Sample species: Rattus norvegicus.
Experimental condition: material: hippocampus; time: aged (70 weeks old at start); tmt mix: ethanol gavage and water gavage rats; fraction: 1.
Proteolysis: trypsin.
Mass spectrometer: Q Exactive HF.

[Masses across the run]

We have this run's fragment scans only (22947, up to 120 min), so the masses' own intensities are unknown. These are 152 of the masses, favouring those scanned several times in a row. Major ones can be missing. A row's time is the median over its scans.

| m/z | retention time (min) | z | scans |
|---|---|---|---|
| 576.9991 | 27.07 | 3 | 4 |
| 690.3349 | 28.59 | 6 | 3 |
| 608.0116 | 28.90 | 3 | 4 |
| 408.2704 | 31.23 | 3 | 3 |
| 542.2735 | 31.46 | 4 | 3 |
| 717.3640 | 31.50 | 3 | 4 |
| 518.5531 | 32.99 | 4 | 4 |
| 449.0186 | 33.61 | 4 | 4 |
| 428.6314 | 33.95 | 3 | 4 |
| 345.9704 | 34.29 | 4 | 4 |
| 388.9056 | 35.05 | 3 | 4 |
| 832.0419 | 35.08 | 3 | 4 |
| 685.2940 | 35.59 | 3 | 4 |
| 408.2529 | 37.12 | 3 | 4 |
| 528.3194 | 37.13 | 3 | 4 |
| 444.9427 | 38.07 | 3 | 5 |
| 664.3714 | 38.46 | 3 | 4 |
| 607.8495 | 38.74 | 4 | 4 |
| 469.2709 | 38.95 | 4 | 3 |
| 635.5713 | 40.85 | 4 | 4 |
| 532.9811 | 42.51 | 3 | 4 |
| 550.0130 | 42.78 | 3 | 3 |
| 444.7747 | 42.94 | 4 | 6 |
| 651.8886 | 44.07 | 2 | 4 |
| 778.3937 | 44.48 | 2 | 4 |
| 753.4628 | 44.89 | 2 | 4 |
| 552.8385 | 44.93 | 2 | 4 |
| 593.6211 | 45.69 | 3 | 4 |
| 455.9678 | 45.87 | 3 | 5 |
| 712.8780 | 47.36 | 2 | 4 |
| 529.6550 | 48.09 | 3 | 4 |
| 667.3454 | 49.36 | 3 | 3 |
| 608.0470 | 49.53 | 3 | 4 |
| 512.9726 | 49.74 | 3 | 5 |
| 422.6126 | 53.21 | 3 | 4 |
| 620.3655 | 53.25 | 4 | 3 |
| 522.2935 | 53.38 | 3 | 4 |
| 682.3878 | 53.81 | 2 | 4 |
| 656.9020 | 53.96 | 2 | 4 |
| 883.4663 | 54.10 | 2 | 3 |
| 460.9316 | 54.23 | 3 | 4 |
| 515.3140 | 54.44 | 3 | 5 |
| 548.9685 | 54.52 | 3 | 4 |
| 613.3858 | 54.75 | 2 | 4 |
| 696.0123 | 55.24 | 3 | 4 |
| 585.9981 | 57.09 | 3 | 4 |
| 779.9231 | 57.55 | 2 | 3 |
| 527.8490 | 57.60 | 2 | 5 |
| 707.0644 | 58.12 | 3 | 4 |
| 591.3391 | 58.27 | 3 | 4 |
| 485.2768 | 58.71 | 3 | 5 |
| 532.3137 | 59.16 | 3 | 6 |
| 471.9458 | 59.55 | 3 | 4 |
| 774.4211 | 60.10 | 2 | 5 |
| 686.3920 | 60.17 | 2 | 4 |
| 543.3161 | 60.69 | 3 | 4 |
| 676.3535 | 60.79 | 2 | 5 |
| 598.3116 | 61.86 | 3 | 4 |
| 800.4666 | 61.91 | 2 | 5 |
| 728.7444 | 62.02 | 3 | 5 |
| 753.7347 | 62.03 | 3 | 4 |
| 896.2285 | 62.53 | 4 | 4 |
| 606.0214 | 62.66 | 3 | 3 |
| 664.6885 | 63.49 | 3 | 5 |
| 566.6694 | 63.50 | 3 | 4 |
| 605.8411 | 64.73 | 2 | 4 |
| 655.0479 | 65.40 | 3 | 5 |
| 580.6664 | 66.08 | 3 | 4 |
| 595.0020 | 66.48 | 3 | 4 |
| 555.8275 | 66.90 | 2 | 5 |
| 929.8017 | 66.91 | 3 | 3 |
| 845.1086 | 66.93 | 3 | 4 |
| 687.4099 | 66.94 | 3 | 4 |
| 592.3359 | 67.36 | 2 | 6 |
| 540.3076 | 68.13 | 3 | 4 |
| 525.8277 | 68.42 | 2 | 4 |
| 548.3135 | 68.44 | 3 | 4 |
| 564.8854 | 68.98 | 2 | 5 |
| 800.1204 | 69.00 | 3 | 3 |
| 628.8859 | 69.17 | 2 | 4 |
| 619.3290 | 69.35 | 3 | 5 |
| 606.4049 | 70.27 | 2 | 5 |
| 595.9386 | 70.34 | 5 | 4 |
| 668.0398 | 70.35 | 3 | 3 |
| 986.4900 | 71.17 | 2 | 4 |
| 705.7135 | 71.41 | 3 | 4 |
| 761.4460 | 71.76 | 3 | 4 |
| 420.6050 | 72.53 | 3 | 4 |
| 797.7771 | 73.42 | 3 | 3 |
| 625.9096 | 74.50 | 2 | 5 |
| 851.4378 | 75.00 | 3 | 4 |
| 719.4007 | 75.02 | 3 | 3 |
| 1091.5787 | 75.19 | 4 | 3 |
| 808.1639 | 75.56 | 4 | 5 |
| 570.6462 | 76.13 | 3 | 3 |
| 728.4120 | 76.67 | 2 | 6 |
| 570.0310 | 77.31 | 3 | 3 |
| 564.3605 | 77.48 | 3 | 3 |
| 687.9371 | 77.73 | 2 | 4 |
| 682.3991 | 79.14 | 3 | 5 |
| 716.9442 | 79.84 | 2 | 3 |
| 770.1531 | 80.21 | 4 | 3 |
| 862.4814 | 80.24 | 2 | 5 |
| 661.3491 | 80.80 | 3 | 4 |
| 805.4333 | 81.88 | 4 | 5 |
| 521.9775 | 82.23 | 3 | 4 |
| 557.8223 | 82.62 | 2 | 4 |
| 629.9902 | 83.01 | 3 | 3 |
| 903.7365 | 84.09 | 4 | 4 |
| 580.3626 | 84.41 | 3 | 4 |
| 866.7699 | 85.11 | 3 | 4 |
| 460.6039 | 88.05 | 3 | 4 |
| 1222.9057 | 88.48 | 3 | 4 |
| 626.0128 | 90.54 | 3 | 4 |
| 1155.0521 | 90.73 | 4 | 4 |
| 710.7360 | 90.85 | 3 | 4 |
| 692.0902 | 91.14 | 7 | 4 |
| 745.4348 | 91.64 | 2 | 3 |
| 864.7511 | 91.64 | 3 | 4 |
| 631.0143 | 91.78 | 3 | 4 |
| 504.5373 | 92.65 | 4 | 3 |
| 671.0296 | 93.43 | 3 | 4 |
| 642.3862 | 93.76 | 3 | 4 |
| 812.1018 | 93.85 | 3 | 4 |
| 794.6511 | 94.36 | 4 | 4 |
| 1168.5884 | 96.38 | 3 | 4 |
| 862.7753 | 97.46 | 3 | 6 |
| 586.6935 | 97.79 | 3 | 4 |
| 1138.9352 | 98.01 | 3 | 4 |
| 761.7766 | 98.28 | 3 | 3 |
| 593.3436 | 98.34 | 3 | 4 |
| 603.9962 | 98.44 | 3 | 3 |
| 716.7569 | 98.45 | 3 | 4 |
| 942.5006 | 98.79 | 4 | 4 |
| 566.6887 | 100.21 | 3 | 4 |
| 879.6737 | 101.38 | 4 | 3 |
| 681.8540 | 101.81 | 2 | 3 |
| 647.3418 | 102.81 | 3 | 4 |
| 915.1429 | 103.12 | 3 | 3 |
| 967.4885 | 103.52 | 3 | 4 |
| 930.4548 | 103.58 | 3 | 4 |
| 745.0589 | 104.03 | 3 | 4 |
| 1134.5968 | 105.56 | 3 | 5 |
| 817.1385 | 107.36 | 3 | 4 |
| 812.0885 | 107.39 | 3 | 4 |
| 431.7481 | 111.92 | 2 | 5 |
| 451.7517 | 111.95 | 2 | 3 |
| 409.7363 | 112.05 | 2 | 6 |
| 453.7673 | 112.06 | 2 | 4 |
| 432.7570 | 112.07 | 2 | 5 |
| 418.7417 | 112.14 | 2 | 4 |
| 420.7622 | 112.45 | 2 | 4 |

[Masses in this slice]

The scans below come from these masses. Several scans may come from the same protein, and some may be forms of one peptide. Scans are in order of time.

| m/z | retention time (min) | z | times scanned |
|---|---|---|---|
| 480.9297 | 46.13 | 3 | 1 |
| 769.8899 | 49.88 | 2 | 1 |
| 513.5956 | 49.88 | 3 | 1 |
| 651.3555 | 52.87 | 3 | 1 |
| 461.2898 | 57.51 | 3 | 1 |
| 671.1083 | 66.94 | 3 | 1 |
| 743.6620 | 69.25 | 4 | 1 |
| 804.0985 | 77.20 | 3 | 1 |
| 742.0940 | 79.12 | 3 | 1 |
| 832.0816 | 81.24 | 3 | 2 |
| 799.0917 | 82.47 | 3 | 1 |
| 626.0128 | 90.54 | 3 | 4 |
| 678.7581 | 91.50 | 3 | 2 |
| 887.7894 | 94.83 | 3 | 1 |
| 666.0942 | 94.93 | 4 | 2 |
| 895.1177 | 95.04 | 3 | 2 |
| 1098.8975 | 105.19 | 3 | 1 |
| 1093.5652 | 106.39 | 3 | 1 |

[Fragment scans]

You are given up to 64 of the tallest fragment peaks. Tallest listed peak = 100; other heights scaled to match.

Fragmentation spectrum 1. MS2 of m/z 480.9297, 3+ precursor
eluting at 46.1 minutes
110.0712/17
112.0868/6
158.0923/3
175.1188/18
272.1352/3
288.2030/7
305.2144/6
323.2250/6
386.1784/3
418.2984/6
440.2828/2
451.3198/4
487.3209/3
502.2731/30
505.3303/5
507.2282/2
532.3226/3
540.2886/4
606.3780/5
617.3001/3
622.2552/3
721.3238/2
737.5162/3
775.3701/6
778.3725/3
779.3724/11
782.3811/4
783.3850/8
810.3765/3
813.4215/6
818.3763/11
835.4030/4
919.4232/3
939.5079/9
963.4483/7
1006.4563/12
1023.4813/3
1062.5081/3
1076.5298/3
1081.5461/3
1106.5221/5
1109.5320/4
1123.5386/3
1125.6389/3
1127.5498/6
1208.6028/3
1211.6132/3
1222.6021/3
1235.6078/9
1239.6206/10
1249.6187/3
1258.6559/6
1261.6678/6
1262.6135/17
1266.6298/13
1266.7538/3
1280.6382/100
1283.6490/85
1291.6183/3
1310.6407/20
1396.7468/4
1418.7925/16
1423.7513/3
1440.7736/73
ID: (+304.21)-ISTPVDVNNR plus a sodium ion in place of a proton (+21.982 Da), site not determined
Probability: 90%
Interpreted peaks: immonium R-17 at 112.0868, y1-17 at 158.0923, y1 at 175.1188, y2-17 at 272.1352, whole tag at 305.2144, y3-17 at 386.1784, b1 at 418.2984, b2-18 at 487.3209, y4 at 502.2731, b2 at 505.3303, b3 at 606.3780, y5-17 at 622.2552, y6-17 at 721.3238, y7-17 at 818.3763, y7 at 835.4030, y8-17 at 919.4232, b6 at 939.5079, y9-17 at 1006.4563, y9 at 1023.4813, precursor at 1440.7736

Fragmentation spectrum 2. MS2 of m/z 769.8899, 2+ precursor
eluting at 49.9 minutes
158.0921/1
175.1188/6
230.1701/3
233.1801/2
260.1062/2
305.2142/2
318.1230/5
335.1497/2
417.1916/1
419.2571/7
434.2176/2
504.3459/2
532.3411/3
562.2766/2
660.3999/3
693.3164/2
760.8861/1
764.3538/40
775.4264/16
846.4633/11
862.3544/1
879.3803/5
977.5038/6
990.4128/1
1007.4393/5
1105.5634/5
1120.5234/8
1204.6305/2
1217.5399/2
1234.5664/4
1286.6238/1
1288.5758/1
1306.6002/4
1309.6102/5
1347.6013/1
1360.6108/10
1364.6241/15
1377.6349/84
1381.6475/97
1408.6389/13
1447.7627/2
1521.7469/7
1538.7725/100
ID: (+304.21)-NLQDAMQVC(+57.02)R
Probability: 99%
Interpreted peaks: y1-17 at 158.0921, y1 at 175.1188, whole tag at 305.2142, y2-17 at 318.1230, y2 at 335.1497, y3-17 at 417.1916, b1 at 419.2571, y3 at 434.2176, a2 at 504.3459, b2 at 532.3411, y4 at 562.2766, b3 at 660.3999, y5 at 693.3164, precursor-18^2+ at 760.8861, y6 at 764.3538, b4 at 775.4264, b5 at 846.4633, y7-17 at 862.3544, y7 at 879.3803, b6 at 977.5038, y8-17 at 990.4128, y8 at 1007.4393, b7 at 1105.5634, y9 at 1120.5234, b8 at 1204.6305, precursor at 1538.7725

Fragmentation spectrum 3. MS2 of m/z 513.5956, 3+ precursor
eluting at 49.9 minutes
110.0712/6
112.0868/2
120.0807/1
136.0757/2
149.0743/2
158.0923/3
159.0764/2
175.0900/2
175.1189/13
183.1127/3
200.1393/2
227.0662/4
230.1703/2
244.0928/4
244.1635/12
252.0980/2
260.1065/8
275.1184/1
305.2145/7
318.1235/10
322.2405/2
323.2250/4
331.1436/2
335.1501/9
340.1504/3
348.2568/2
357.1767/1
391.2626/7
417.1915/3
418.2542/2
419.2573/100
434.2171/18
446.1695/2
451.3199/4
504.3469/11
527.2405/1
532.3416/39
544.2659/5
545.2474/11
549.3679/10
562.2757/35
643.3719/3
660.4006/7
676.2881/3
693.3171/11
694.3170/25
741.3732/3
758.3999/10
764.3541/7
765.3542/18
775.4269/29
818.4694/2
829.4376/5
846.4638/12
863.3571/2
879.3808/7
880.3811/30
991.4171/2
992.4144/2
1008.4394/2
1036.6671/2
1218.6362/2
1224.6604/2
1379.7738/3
The same neutral mass as scan 2, in a different charge state and at about the same time. The peaks in common include scan 2's b5, y1, y2, y3, y4, y5, y6 and y7.
ID: (+304.21)-NLQDAMQVC(+57.02)R
Probability: 99%
Interpreted peaks: immonium R-17 at 112.0868, y1-17 at 158.0923, y1 at 175.1189, internal-QD at 244.0928, internal-MQ at 260.1065, whole tag at 305.2145, y2-17 at 318.1235, internal-AMQ at 331.1436, y2 at 335.1501, internal-LQD at 357.1767, a1 at 391.2626, y3-17 at 417.1915, b1 at 419.2573, y3 at 434.2171, internal-QDAM at 446.1695, a2 at 504.3469, b2 at 532.3416, y4-18 at 544.2659, y4-17 at 545.2474, y4 at 562.2757, b3-17 at 643.3719, b3 at 660.4006, y5-17 at 676.2881, y5 at 693.3171, b4-17 at 758.3999, y6 at 764.3541, b4 at 775.4269, a5 at 818.4694, b5-17 at 829.4376, b5 at 846.4638, y7 at 879.3808

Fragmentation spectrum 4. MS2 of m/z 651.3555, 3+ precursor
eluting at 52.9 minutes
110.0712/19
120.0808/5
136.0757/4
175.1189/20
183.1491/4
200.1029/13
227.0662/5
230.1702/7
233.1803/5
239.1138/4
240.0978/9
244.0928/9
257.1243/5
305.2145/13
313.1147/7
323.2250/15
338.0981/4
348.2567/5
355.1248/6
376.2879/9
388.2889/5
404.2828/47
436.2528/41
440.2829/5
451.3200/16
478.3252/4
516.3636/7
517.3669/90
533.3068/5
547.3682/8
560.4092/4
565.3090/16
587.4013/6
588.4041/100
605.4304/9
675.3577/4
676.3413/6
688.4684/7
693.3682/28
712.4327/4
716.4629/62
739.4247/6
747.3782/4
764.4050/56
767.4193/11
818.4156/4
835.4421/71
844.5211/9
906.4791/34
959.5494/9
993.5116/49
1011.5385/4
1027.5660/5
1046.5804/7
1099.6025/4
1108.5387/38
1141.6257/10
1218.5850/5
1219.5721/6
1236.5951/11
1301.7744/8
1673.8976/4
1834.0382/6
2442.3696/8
ID: (+304.21)-VLAQQDSAAAQQYVR
Probability: 99%
Interpreted peaks: immonium Y at 136.0757, y1 at 175.1189, internal-AQ at 200.1029, internal-QD at 244.0928, internal-QQ at 257.1243, whole tag at 305.2145, a1 at 376.2879, b1 at 404.2828, b2 at 517.3669, a3 at 560.4092, y4 at 565.3090, b3 at 588.4041, y5-17 at 676.3413, a4 at 688.4684, y5 at 693.3682, b4 at 716.4629, y6-17 at 747.3782, y6 at 764.4050, y7-17 at 818.4156, y7 at 835.4421, b5 at 844.5211, y8 at 906.4791, b6 at 959.5494, y9 at 993.5116, b7 at 1046.5804, b8-18 at 1099.6025, y10 at 1108.5387, y11-18 at 1218.5850, y11-17 at 1219.5721, y11 at 1236.5951

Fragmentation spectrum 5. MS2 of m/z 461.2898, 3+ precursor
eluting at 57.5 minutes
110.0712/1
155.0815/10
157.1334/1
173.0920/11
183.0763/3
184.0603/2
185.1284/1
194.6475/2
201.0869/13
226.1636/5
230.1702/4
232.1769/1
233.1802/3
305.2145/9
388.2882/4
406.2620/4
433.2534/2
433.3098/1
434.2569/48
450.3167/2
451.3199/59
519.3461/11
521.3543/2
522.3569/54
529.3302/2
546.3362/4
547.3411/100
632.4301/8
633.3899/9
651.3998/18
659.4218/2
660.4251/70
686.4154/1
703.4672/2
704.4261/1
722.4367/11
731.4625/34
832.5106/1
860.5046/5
ID: (+304.21)-ELIAEAK(+304.21)
Probability: 60%
Alternative assignments: (+304.21)-ELLAEAK(+304.21) - 35%
I/L variants: identical fragment masses.
Interpreted peaks (best match): internal-IA-28 at 157.1334, internal-AE-28 at 173.0920, internal-AE-18 at 183.0763, internal-IA at 185.1284, internal-AE at 201.0869, y1^2+ at 226.1636, whole tag at 305.2145, a1 at 406.2620, y1-18 at 433.3098, b1 at 434.2569, y1 at 451.3199, a2 at 519.3461, y2 at 522.3569, b2-18 at 529.3302, b2 at 547.3411, a3 at 632.4301, y3-18 at 633.3899, y3 at 651.3998, b3 at 660.4251, a4 at 703.4672, y4-18 at 704.4261, y4 at 722.4367, b4 at 731.4625, a5 at 832.5106, b5 at 860.5046

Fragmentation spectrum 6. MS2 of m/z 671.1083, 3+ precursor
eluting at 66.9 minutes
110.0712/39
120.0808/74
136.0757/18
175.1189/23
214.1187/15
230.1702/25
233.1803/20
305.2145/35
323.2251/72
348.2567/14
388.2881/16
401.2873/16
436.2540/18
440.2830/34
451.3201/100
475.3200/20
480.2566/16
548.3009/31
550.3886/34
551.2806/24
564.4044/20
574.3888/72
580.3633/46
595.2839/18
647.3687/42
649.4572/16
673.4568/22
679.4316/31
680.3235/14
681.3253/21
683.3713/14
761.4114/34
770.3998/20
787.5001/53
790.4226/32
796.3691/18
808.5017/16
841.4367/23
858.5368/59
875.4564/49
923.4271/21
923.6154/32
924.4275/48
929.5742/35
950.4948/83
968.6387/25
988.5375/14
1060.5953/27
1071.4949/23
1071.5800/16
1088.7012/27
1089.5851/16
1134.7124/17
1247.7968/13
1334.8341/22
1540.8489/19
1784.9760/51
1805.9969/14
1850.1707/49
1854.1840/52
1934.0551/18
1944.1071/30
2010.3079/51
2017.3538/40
ID: (+304.21)-SK(+304.21)VPNLSLIK(+304.21)
Probability: 90%
Interpreted peaks: whole tag at 305.2145, y1 at 451.3201, y2 at 564.4044, b3 at 923.6154, y7 at 1088.7012, b5 at 1134.7124, b6 at 1247.7968, b7 at 1334.8341

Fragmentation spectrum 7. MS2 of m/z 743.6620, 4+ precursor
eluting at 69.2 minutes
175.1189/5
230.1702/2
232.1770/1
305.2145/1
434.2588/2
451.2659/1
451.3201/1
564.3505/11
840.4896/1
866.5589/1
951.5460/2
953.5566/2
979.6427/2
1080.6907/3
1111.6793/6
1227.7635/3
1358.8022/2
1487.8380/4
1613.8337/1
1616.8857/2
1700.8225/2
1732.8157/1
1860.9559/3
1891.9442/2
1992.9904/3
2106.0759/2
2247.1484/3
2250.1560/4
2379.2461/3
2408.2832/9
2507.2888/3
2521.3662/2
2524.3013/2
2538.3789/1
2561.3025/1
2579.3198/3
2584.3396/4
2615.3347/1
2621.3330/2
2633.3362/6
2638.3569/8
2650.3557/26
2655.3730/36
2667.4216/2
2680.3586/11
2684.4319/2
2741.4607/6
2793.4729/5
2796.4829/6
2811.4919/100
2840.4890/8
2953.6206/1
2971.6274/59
ID: (+304.21)-EK(+304.21)LTFMEEEDK(+304.21)DLYIR
Probability: 99%
Interpreted peaks: y1 at 175.1189, whole tag at 305.2145, b1 at 434.2588, y3 at 451.2659, y4 at 564.3505, b2 at 866.5589, b3 at 979.6427, b4 at 1080.6907, y6 at 1111.6793, b5 at 1227.7635, b6 at 1358.8022, b7 at 1487.8380, y10 at 1613.8337, b8 at 1616.8857, b10 at 1860.9559, y12 at 1891.9442, y13 at 1992.9904, y14 at 2106.0759, b12 at 2408.2832, b13 at 2521.3662, y15 at 2538.3789, b14-17 at 2667.4216, b14 at 2684.4319, precursor at 2971.6274

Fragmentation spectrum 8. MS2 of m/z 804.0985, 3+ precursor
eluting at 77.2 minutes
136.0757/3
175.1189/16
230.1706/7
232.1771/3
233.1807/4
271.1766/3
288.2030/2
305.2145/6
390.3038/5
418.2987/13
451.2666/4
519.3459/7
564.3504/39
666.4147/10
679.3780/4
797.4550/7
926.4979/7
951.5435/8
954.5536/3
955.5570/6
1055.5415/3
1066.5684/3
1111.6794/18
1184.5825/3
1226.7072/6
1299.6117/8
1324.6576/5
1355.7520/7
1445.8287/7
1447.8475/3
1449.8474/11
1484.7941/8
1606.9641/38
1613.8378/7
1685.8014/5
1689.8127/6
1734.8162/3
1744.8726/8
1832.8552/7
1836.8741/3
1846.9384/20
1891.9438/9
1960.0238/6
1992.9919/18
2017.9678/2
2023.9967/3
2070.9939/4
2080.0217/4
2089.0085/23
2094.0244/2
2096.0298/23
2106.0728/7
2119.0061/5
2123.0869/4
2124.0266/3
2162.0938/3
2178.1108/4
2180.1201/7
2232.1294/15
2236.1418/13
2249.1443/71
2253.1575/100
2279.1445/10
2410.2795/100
Relative to scan 7, the neutral mass is about 561.35 Da lighter. The peaks in common include that scan's y1, y3, y4, y6, y10, y12 and y13. Shifted by that mass: that scan's b3 to 418.2987 (b1 here), b4 to 519.3459 (b2 here), b5 to 666.4147 (b3 here), b6 to 797.4550 (b4 here), b7 to 926.4979 (b5 here).
ID: (+304.21)-LTFMEEEDK(+304.21)DLYIR
Probability: 99%
Interpreted peaks: immonium Y at 136.0757, y1 at 175.1189, y2-17 at 271.1766, y2 at 288.2030, whole tag at 305.2145, a1 at 390.3038, b1 at 418.2987, y3 at 451.2666, b2 at 519.3459, y4 at 564.3504, b3 at 666.4147, y5 at 679.3780, b4 at 797.4550, b5 at 926.4979, b6 at 1055.5415, y6 at 1111.6794, b7 at 1184.5825, y7 at 1226.7072, b8 at 1299.6117, y8 at 1355.7520, y9 at 1484.7941, y10 at 1613.8378, y11 at 1744.8726, b10 at 1846.9384, y12 at 1891.9438, b11 at 1960.0238, y13 at 1992.9919, b12-17 at 2106.0728, b12 at 2123.0869, precursor at 2410.2795

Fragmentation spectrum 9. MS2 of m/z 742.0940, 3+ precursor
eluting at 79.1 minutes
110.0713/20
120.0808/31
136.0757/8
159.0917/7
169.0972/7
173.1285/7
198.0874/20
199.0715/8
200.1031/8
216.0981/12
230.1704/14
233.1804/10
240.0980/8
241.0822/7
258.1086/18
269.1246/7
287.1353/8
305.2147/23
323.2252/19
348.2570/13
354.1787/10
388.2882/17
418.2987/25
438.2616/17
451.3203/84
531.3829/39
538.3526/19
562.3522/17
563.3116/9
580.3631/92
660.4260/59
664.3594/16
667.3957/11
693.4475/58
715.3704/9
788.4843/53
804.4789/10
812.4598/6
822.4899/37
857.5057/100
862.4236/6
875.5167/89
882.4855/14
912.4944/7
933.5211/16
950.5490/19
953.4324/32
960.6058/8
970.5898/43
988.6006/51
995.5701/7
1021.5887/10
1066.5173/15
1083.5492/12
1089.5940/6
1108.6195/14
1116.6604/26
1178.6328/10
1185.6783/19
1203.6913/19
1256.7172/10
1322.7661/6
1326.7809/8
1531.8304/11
ID: (+304.21)-LLEQSIQSAQEIEK(+304.21)
Probability: 99%
Interpreted peaks: internal-QS-18 at 198.0874, internal-AQ at 200.1031, internal-QS at 216.0981, internal-EQ-18 at 240.0980, internal-EQ at 258.1086, internal-QSA-18 at 269.1246, internal-QSA at 287.1353, whole tag at 305.2147, b1 at 418.2987, y1 at 451.3203, b2 at 531.3829, y2-18 at 562.3522, y2 at 580.3631, b3 at 660.4260, y3 at 693.4475, b4 at 788.4843, y4-18 at 804.4789, y4 at 822.4899, b5-18 at 857.5057, b5 at 875.5167, y5-17 at 933.5211, y5 at 950.5490, a6 at 960.6058, b6-18 at 970.5898, b6 at 988.6006, y6 at 1021.5887, y7 at 1108.6195, b7 at 1116.6604, b8-18 at 1185.6783, b8 at 1203.6913, b9-18 at 1256.7172, b11 at 1531.8304

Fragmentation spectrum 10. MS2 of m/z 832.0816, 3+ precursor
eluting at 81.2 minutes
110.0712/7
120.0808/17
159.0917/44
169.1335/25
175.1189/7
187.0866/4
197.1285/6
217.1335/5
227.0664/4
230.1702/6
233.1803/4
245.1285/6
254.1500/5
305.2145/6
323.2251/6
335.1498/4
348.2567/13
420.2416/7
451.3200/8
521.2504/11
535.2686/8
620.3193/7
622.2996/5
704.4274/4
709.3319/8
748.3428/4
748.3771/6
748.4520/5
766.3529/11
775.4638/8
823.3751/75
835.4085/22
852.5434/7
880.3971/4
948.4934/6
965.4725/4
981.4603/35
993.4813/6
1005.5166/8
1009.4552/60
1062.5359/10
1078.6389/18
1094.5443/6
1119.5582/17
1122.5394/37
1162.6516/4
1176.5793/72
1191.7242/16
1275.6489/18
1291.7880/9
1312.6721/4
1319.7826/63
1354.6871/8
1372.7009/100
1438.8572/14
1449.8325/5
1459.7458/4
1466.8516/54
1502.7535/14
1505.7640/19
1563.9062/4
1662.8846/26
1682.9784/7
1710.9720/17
ID: (+304.21)-DDSSGGWLPVGGGGLSQVSVC(+57.02)R
Probability: 99%
Interpreted peaks: immonium W at 159.0917, internal-PV-28 at 169.1335, y1 at 175.1189, internal-PV at 197.1285, internal-PVG at 254.1500, whole tag at 305.2145, y2 at 335.1498, b1 at 420.2416, y4 at 521.2504, b2 at 535.2686, y5 at 620.3193, b3 at 622.2996, b4 at 709.3319, b5-18 at 748.3428, y6 at 748.3771, b5 at 766.3529, b6 at 823.3751, y7 at 835.4085, y8 at 948.4934, a7 at 981.4603, y9 at 1005.5166, b7 at 1009.4552, y10 at 1062.5359, a8 at 1094.5443, y11 at 1119.5582, b8 at 1122.5394, y12 at 1176.5793, y13 at 1275.6489, y14-18 at 1354.6871, y14 at 1372.7009

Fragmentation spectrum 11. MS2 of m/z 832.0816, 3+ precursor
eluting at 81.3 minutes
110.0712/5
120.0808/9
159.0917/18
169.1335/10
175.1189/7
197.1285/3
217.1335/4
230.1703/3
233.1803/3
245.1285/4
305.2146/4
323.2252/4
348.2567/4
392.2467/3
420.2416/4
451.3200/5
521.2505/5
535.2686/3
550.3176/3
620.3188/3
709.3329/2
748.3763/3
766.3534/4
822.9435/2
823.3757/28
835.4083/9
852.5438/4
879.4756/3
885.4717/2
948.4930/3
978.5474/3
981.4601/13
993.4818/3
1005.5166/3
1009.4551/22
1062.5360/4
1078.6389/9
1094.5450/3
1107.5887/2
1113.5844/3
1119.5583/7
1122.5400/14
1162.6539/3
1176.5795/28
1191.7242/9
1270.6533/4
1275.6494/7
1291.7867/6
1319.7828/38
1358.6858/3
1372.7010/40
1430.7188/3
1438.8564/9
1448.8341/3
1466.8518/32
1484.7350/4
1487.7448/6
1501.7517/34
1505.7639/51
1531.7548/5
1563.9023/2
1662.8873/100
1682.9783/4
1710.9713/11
The same precursor as scan 10 and at about the same time. The peaks in common include scan 10's y7, y8, y9, y10, y11, y12, y13 and y14.
ID: (+304.21)-DDSSGGWLPVGGGGLSQVSVC(+57.02)R
Probability: 99%
Interpreted peaks: immonium W at 159.0917, y1 at 175.1189, whole tag at 305.2146, a1 at 392.2467, b1 at 420.2416, y4 at 521.2505, b2 at 535.2686, y5 at 620.3188, b4 at 709.3329, y6 at 748.3763, b5 at 766.3534, b6 at 823.3757, y7 at 835.4083, y8 at 948.4930, a7 at 981.4601, y9 at 1005.5166, b7 at 1009.4551, y10 at 1062.5360, a8 at 1094.5450, y11 at 1119.5583, b8 at 1122.5400, y12 at 1176.5795, y13 at 1275.6494, y14 at 1372.7010

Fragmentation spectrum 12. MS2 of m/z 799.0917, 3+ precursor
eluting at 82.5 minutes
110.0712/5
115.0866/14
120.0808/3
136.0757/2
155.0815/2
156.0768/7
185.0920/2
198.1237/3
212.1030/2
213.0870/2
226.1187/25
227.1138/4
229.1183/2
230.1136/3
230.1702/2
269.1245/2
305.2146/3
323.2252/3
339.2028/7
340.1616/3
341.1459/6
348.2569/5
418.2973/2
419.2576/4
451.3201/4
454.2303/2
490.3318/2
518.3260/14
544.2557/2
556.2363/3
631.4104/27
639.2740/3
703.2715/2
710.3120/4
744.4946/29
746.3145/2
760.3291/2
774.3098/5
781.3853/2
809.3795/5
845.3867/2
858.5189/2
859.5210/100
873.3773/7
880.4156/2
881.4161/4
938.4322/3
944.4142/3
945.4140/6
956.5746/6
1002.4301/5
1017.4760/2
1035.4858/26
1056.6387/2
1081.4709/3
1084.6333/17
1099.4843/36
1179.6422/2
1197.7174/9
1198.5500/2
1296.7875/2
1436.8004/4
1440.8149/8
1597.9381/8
ID: (+304.21)-NVLLDPQLVPGGGASEM(+15.99)AVAH
Probability: 99%
Interpreted peaks: immonium H at 110.0712, internal-PG at 155.0815, y1 at 156.0768, internal-DP-28 at 185.0920, internal-PQ-28 at 198.1237, internal-PGG at 212.1030, internal-DP at 213.0870, internal-PQ at 226.1187, y2 at 227.1138, internal-LD at 229.1183, internal-PGGG at 269.1245, whole tag at 305.2146, internal-PQL at 339.2028, internal-PGGGA at 340.1616, internal-DPQ at 341.1459, b1 at 419.2576, internal-LDPQ at 454.2303, a2 at 490.3318, b2 at 518.3260, y5 at 544.2557, b3 at 631.4104, b4 at 744.4946, y7 at 760.3291, b5 at 859.5210, y10-64 at 881.4161, y11-64 at 938.4322, y10 at 945.4140, b6 at 956.5746, y11 at 1002.4301, y12-64 at 1035.4858, a7 at 1056.6387, y12-18 at 1081.4709, b7 at 1084.6333, y12 at 1099.4843, b8 at 1197.7174, y13 at 1198.5500, b9 at 1296.7875

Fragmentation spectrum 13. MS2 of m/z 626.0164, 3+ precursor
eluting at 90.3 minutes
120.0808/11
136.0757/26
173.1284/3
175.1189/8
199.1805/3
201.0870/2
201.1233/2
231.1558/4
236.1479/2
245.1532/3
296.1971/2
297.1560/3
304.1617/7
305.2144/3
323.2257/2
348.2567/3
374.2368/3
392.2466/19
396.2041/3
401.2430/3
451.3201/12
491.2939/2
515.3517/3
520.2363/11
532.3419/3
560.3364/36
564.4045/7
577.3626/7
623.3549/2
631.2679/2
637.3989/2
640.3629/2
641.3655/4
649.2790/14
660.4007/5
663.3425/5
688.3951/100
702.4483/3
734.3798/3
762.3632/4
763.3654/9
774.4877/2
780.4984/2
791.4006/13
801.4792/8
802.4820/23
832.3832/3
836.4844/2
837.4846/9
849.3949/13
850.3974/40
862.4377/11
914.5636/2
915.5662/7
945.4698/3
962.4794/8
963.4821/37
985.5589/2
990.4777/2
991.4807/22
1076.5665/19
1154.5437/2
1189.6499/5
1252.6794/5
ID: (+304.21)-SPAQILISLESEER
Probability: 99%
Interpreted peaks: internal-IS-28 at 173.1284, y1 at 175.1189, internal-IS at 201.1233, internal-PAQ at 297.1560, y2 at 304.1617, whole tag at 305.2144, b1 at 392.2466, y4 at 520.2363, a3 at 532.3419, b3 at 560.3364, y5-18 at 631.2679, y5 at 649.2790, a4 at 660.4007, b4 at 688.3951, y6 at 762.3632, b5 at 801.4792, y7 at 849.3949, b6 at 914.5636, y8 at 962.4794

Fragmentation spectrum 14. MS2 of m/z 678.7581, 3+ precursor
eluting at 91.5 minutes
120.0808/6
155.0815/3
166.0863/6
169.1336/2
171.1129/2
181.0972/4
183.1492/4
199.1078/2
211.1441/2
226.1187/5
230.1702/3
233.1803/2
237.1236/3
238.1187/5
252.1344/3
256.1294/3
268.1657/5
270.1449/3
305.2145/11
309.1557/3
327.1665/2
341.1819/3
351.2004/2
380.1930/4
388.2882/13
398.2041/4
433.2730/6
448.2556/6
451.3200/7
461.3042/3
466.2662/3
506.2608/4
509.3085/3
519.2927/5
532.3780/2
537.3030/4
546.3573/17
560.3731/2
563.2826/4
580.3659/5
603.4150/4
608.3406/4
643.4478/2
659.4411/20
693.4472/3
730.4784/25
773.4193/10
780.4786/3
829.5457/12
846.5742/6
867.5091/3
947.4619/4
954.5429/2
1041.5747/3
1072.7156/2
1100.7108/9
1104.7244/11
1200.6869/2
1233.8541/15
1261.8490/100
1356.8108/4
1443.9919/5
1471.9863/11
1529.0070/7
ID: (+304.21)-GALLAVK(+304.21)PLGPTAAF
Probability: 99%
Interpreted peaks: immonium F at 120.0808, internal-GP at 155.0815, y1 at 166.0863, internal-AV at 171.1129, internal-PT-18 at 181.0972, internal-PL-28 at 183.1492, internal-PT at 199.1078, internal-PL at 211.1441, y2 at 237.1236, internal-GPT-18 at 238.1187, internal-PTA-18 at 252.1344, internal-GPT at 256.1294, internal-PLG at 268.1657, internal-PTA at 270.1449, whole tag at 305.2145, internal-GPTA at 327.1665, internal-PTAA at 341.1819, b2 at 433.2730, internal-PLGPT at 466.2662, y5 at 506.2608, internal-VK(+304.21) at 532.3780, internal-PLGPTA at 537.3030, b3 at 546.3573, y6 at 563.2826, internal-AVK(+304.21) at 603.4150, internal-K(+304.21)PL at 643.4478, b4 at 659.4411, b5 at 730.4784, y8 at 773.4193, b6 at 829.5457, a7 at 1233.8541, b7 at 1261.8490, a9 at 1443.9919, b9 at 1471.9863, b10 at 1529.0070

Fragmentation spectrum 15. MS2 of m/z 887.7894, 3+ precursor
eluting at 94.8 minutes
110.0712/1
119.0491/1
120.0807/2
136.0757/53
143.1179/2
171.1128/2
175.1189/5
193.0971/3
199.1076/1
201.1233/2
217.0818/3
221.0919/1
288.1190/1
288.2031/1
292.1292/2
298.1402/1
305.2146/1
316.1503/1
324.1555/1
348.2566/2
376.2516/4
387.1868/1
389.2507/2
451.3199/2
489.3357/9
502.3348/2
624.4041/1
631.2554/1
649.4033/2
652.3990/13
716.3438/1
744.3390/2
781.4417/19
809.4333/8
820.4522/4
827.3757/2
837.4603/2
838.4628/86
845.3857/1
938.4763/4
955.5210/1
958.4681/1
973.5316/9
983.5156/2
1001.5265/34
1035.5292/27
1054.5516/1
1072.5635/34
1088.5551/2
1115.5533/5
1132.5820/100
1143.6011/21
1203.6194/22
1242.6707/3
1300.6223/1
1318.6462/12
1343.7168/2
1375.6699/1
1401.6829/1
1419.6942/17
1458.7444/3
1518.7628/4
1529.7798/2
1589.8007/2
ID: (+304.21)-ALYEGYAAVTDAPPEC(+57.02)FLTLR
Probability: 99%
Interpreted peaks: immonium F at 120.0807, immonium Y at 136.0757, internal-AV-28 at 143.1179, internal-AV at 171.1128, y1 at 175.1189, internal-GY-28 at 193.0971, internal-VT at 201.1233, internal-TD at 217.0818, internal-GY at 221.0919, internal-TDA at 288.1190, y2 at 288.2031, internal-GYA at 292.1292, internal-VTD-18 at 298.1402, whole tag at 305.2146, internal-VTD at 316.1503, internal-PPE at 324.1555, a1 at 348.2566, b1 at 376.2516, internal-AVTD at 387.1868, y3 at 389.2507, b2 at 489.3357, y4 at 502.3348, a3 at 624.4041, internal-PPEC(+57.02)F at 631.2554, y5 at 649.4033, b3 at 652.3990, internal-PPEC(+57.02)FL at 744.3390, b4 at 781.4417, y6 at 809.4333, b5-18 at 820.4522, b5 at 838.4628, y7 at 938.4763, a6 at 973.5316, b6-18 at 983.5156, b6 at 1001.5265, y8 at 1035.5292, b7-18 at 1054.5516, b7 at 1072.5635, y9-17 at 1115.5533, y9 at 1132.5820, b8 at 1143.6011, y10 at 1203.6194, b9 at 1242.6707, y11 at 1318.6462, b10 at 1343.7168, y12-18 at 1401.6829, y12 at 1419.6942, b11 at 1458.7444, y13 at 1518.7628, b12 at 1529.7798, y14 at 1589.8007

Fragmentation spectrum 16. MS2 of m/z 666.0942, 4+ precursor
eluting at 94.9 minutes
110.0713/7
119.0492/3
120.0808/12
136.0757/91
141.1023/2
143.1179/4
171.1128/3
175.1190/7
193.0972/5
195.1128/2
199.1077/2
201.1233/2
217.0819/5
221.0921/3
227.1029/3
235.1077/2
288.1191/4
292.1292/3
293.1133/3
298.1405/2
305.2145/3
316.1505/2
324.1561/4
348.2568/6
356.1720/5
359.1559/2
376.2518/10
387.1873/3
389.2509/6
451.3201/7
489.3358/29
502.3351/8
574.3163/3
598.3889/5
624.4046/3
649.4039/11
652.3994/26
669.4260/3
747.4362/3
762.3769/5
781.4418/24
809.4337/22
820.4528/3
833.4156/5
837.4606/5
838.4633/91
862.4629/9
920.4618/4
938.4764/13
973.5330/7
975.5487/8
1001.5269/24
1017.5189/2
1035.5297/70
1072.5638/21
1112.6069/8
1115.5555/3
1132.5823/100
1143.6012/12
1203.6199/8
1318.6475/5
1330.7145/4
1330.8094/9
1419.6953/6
The same neutral mass as scan 15, at another charge and at about the same time. The peaks in common include scan 15's y5, y6, y7, y8, y9, y10, y11 and y12.
ID: (+304.21)-ALYEGYAAVTDAPPEC(+57.02)FLTLR
Probability: 99%
Interpreted peaks: immonium F at 120.0808, immonium Y at 136.0757, internal-AV-28 at 143.1179, internal-AV at 171.1128, y1 at 175.1190, internal-GY-28 at 193.0972, internal-PP at 195.1128, internal-PE-28 at 199.1077, internal-VT at 201.1233, internal-TD at 217.0819, internal-GY at 221.0921, internal-PE at 227.1029, internal-YA at 235.1077, internal-TDA at 288.1191, internal-GYA at 292.1292, internal-YE at 293.1133, internal-VTD-18 at 298.1405, whole tag at 305.2145, internal-VTD at 316.1505, internal-PPE at 324.1561, a1 at 348.2568, b1 at 376.2518, internal-AVTD at 387.1873, y3 at 389.2509, b2 at 489.3358, y4 at 502.3351, a3 at 624.4046, y5 at 649.4039, b3 at 652.3994, b4 at 781.4418, y6 at 809.4337, b5-18 at 820.4528, b5 at 838.4633, y7-18 at 920.4618, y7 at 938.4764, a6 at 973.5330, b6 at 1001.5269, y8-18 at 1017.5189, y8 at 1035.5297, b7 at 1072.5638, y9-17 at 1115.5555, y9 at 1132.5823, b8 at 1143.6012, y10 at 1203.6199, y11 at 1318.6475, y12 at 1419.6953

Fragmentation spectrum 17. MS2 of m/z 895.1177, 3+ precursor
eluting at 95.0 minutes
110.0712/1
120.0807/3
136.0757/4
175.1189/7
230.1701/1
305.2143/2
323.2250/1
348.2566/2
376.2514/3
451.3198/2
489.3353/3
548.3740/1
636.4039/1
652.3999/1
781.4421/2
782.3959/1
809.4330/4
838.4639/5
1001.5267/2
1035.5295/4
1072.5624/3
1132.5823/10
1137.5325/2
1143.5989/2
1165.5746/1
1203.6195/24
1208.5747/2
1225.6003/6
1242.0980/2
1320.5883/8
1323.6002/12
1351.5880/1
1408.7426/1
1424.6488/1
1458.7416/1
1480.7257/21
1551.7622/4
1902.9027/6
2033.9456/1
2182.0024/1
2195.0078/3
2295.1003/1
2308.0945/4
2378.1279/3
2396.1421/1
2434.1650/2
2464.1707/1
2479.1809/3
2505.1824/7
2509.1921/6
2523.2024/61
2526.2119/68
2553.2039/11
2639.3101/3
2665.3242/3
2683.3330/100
Against scan 16, this peptide measures about 21.98 Da heavier. The peaks in common include scan 16's b6, b7, b8, y1, y6, y8, y9 and y10.
ID: (+304.21)-ALYEGYAAVTDAPPEC(+57.02)FLTLR + a sodium ion in place of a proton (+21.982 Da) (site open)
Probability: 90%
Interpreted peaks: immonium F at 120.0807, immonium Y at 136.0757, y1 at 175.1189, whole tag at 305.2143, a1 at 348.2566, b1 at 376.2514, b2 at 489.3353, b3 at 652.3999, b4 at 781.4421, y6 at 809.4330, b5 at 838.4639, b6 at 1001.5267, y8 at 1035.5295, b7 at 1072.5624, y9 at 1132.5823, b8 at 1143.5989, y10 at 1203.6195, y11-17 at 1323.6002, y12-17 at 1424.6488, b11 at 1480.7257, b12 at 1551.7622, y17 at 1902.9027, b17 at 2182.0024, y19 at 2195.0078, b18 at 2295.1003, y20 at 2308.0945, b19-18 at 2378.1279, b19 at 2396.1421, precursor at 2683.3330

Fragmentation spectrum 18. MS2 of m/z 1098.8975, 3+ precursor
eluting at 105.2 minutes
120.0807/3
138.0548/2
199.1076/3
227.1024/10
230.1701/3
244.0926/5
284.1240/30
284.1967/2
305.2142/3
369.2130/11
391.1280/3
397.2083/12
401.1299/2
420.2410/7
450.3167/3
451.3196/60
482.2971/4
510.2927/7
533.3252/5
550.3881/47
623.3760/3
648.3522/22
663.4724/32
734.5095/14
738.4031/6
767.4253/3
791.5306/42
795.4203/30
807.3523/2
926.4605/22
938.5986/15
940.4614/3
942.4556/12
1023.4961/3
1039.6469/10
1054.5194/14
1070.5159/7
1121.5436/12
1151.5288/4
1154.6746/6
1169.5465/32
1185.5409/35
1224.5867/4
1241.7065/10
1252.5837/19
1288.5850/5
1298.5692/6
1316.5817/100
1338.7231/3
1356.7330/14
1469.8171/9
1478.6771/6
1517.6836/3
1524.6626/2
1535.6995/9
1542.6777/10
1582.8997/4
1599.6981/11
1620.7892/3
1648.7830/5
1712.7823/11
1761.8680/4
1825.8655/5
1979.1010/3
ID: (+304.21)-DLDFMQDM(+15.99)PEGLLLDSDTFGALVK(+304.21)
Probability: 80%
Alternative assignments: (+304.21)-DLDFM(+15.99)QDMPEGLLLDSDTFGALVK(+304.21) - 20%
Too few site-determining ions to place the modification firmly.
Interpreted peaks (best match): immonium F at 120.0807, internal-PE-28 at 199.1076, internal-PE at 227.1024, internal-QD at 244.0926, internal-PEG at 284.1240, internal-GLL at 284.1967, whole tag at 305.2142, internal-QDM(+15.99) at 391.1280, internal-PEGL at 397.2083, b1 at 420.2410, y1 at 451.3196, internal-PEGLL at 510.2927, b2 at 533.3252, y2 at 550.3881, internal-PEGLLL at 623.3760, b3 at 648.3522, y3 at 663.4724, y4 at 734.5095, a4 at 767.4253, y5 at 791.5306, b4 at 795.4203, b5 at 926.4605, y6 at 938.5986, y7 at 1039.6469, b6 at 1054.5194, b7-18 at 1151.5288, y8 at 1154.6746, b7 at 1169.5465, y9 at 1241.7065, b8-64 at 1252.5837, a8 at 1288.5850, b8-18 at 1298.5692, b8 at 1316.5817, y10-18 at 1338.7231, y10 at 1356.7330, y11 at 1469.8171, b10-64 at 1478.6771, b10-18 at 1524.6626, b11-64 at 1535.6995, b10 at 1542.6777, y12 at 1582.8997, b11 at 1599.6981, b12-64 at 1648.7830, b12 at 1712.7823, b13-64 at 1761.8680, b13 at 1825.8655, y16 at 1979.1010

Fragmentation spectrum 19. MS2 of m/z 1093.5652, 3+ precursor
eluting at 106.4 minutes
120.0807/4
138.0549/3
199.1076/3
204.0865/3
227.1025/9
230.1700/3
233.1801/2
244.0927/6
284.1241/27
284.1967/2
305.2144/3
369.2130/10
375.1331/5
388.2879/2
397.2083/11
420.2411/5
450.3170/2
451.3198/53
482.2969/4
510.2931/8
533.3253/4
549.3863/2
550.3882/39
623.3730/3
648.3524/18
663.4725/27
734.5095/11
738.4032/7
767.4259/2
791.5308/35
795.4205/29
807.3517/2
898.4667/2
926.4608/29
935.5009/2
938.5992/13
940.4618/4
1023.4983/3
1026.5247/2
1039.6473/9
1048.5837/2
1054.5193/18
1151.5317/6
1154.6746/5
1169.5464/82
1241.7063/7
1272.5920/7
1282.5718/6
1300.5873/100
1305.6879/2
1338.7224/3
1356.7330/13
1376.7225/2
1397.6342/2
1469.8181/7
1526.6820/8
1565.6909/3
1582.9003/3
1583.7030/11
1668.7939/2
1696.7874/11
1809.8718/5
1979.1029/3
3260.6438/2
ID: (+304.21)-DLDFMQDMPEGLLLDSDTFGALVK(+304.21)
Probability: 99%
Interpreted peaks: immonium F at 120.0807, internal-PE-28 at 199.1076, internal-PE at 227.1025, internal-QD at 244.0927, internal-PEG at 284.1241, internal-GLL at 284.1967, whole tag at 305.2144, internal-MQD at 375.1331, internal-PEGL at 397.2083, b1 at 420.2411, y1 at 451.3198, internal-PEGLL at 510.2931, b2 at 533.3253, y2 at 550.3882, internal-PEGLLL at 623.3730, b3 at 648.3524, y3 at 663.4725, y4 at 734.5095, a4 at 767.4259, y5 at 791.5308, b4 at 795.4205, a5 at 898.4667, b5 at 926.4608, y6 at 938.5992, a6 at 1026.5247, y7 at 1039.6473, b6 at 1054.5193, b7-18 at 1151.5317, y8 at 1154.6746, b7 at 1169.5464, y9 at 1241.7063, a8 at 1272.5920, b8-18 at 1282.5718, b8 at 1300.5873, y10-18 at 1338.7224, y10 at 1356.7330, b9 at 1397.6342, y11 at 1469.8181, b10 at 1526.6820, b11-18 at 1565.6909, y12 at 1582.9003, b11 at 1583.7030, a12 at 1668.7939, b12 at 1696.7874, b13 at 1809.8718, y16 at 1979.1029

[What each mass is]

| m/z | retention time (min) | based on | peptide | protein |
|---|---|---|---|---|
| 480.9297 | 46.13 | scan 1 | (+304.21)-ISTPVDVNNR with a sodium ion in place of a proton (+21.982 Da) (unlocalised) | Cct3 |
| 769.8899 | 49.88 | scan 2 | (+304.21)-NLQDAMQVC(+57.02)R | Cct3 |
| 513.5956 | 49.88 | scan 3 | (+304.21)-NLQDAMQVC(+57.02)R | Cct3 |
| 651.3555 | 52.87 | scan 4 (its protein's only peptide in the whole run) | (+304.21)-VLAQQDSAAAQQYVR | Tbc1d19 (rests on one peptide) |
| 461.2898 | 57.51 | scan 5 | (+304.21)-ELIAEAK(+304.21) (I or L uncertain) | Dmd (or a close relative) |
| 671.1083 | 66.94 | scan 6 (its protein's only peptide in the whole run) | (+304.21)-SK(+304.21)VPNLSLIK(+304.21) | Fat4 (rests on one peptide) |
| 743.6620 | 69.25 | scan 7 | (+304.21)-EK(+304.21)LTFMEEEDK(+304.21)DLYIR | Dpp3 |
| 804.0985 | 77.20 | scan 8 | (+304.21)-LTFMEEEDK(+304.21)DLYIR | Dpp3 |
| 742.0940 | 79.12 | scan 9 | (+304.21)-LLEQSIQSAQEIEK(+304.21) | Dmd |
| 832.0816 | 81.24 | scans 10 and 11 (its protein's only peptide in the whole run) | (+304.21)-DDSSGGWLPVGGGGLSQVSVC(+57.02)R | Spred3 (rests on one peptide) |
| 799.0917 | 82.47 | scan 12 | (+304.21)-NVLLDPQLVPGGGASEM(+15.99)AVAH | Cct3 |
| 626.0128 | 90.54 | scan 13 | (+304.21)-SPAQILISLESEER | Dmd |
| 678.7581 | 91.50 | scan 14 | (+304.21)-GALLAVK(+304.21)PLGPTAAF | Pip5k1c |
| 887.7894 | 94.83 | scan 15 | (+304.21)-ALYEGYAAVTDAPPEC(+57.02)FLTLR | Dpp3 |
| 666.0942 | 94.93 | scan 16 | (+304.21)-ALYEGYAAVTDAPPEC(+57.02)FLTLR | Dpp3 |
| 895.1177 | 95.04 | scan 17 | (+304.21)-ALYEGYAAVTDAPPEC(+57.02)FLTLR + a sodium ion in place of a proton (+21.982 Da) (site open) | Dpp3 |
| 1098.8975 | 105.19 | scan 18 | (+304.21)-DLDFMQDM(+15.99)PEGLLLDSDTFGALVK(+304.21) (site uncertain) | Pip5k1c |
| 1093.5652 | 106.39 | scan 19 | (+304.21)-DLDFMQDMPEGLLLDSDTFGALVK(+304.21) | Pip5k1c |

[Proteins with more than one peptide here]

- Scans 1, 2, 3 and 12: 3 peptides of T-complex protein 1 subunit gamma (Cct3, Q6P502). These scans cover residues 140-149 and 390-420 of its 545 residues.
- Scans 5, 9 and 13: 3 peptides of Dystrophin (Dmd, P11530). These scans cover residues 1365-1378, 3482-3495 and 3549-3555 of its 3677 residues. 1 of the peptides could also come from a close relative.
- Scans 7, 8, 15, 16 and 17: 3 peptides of Dipeptidyl peptidase 3 (Dpp3, O55096). These scans cover residues 422-437 and 639-659 of its 738 residues.
- Scans 14, 18 and 19: 2 peptides of Phosphatidylinositol 4-phosphate 5-kinase type-1 gamma (Pip5k1c, Q5I6B8). These scans cover residues 277-300 and 460-474 of its 688 residues.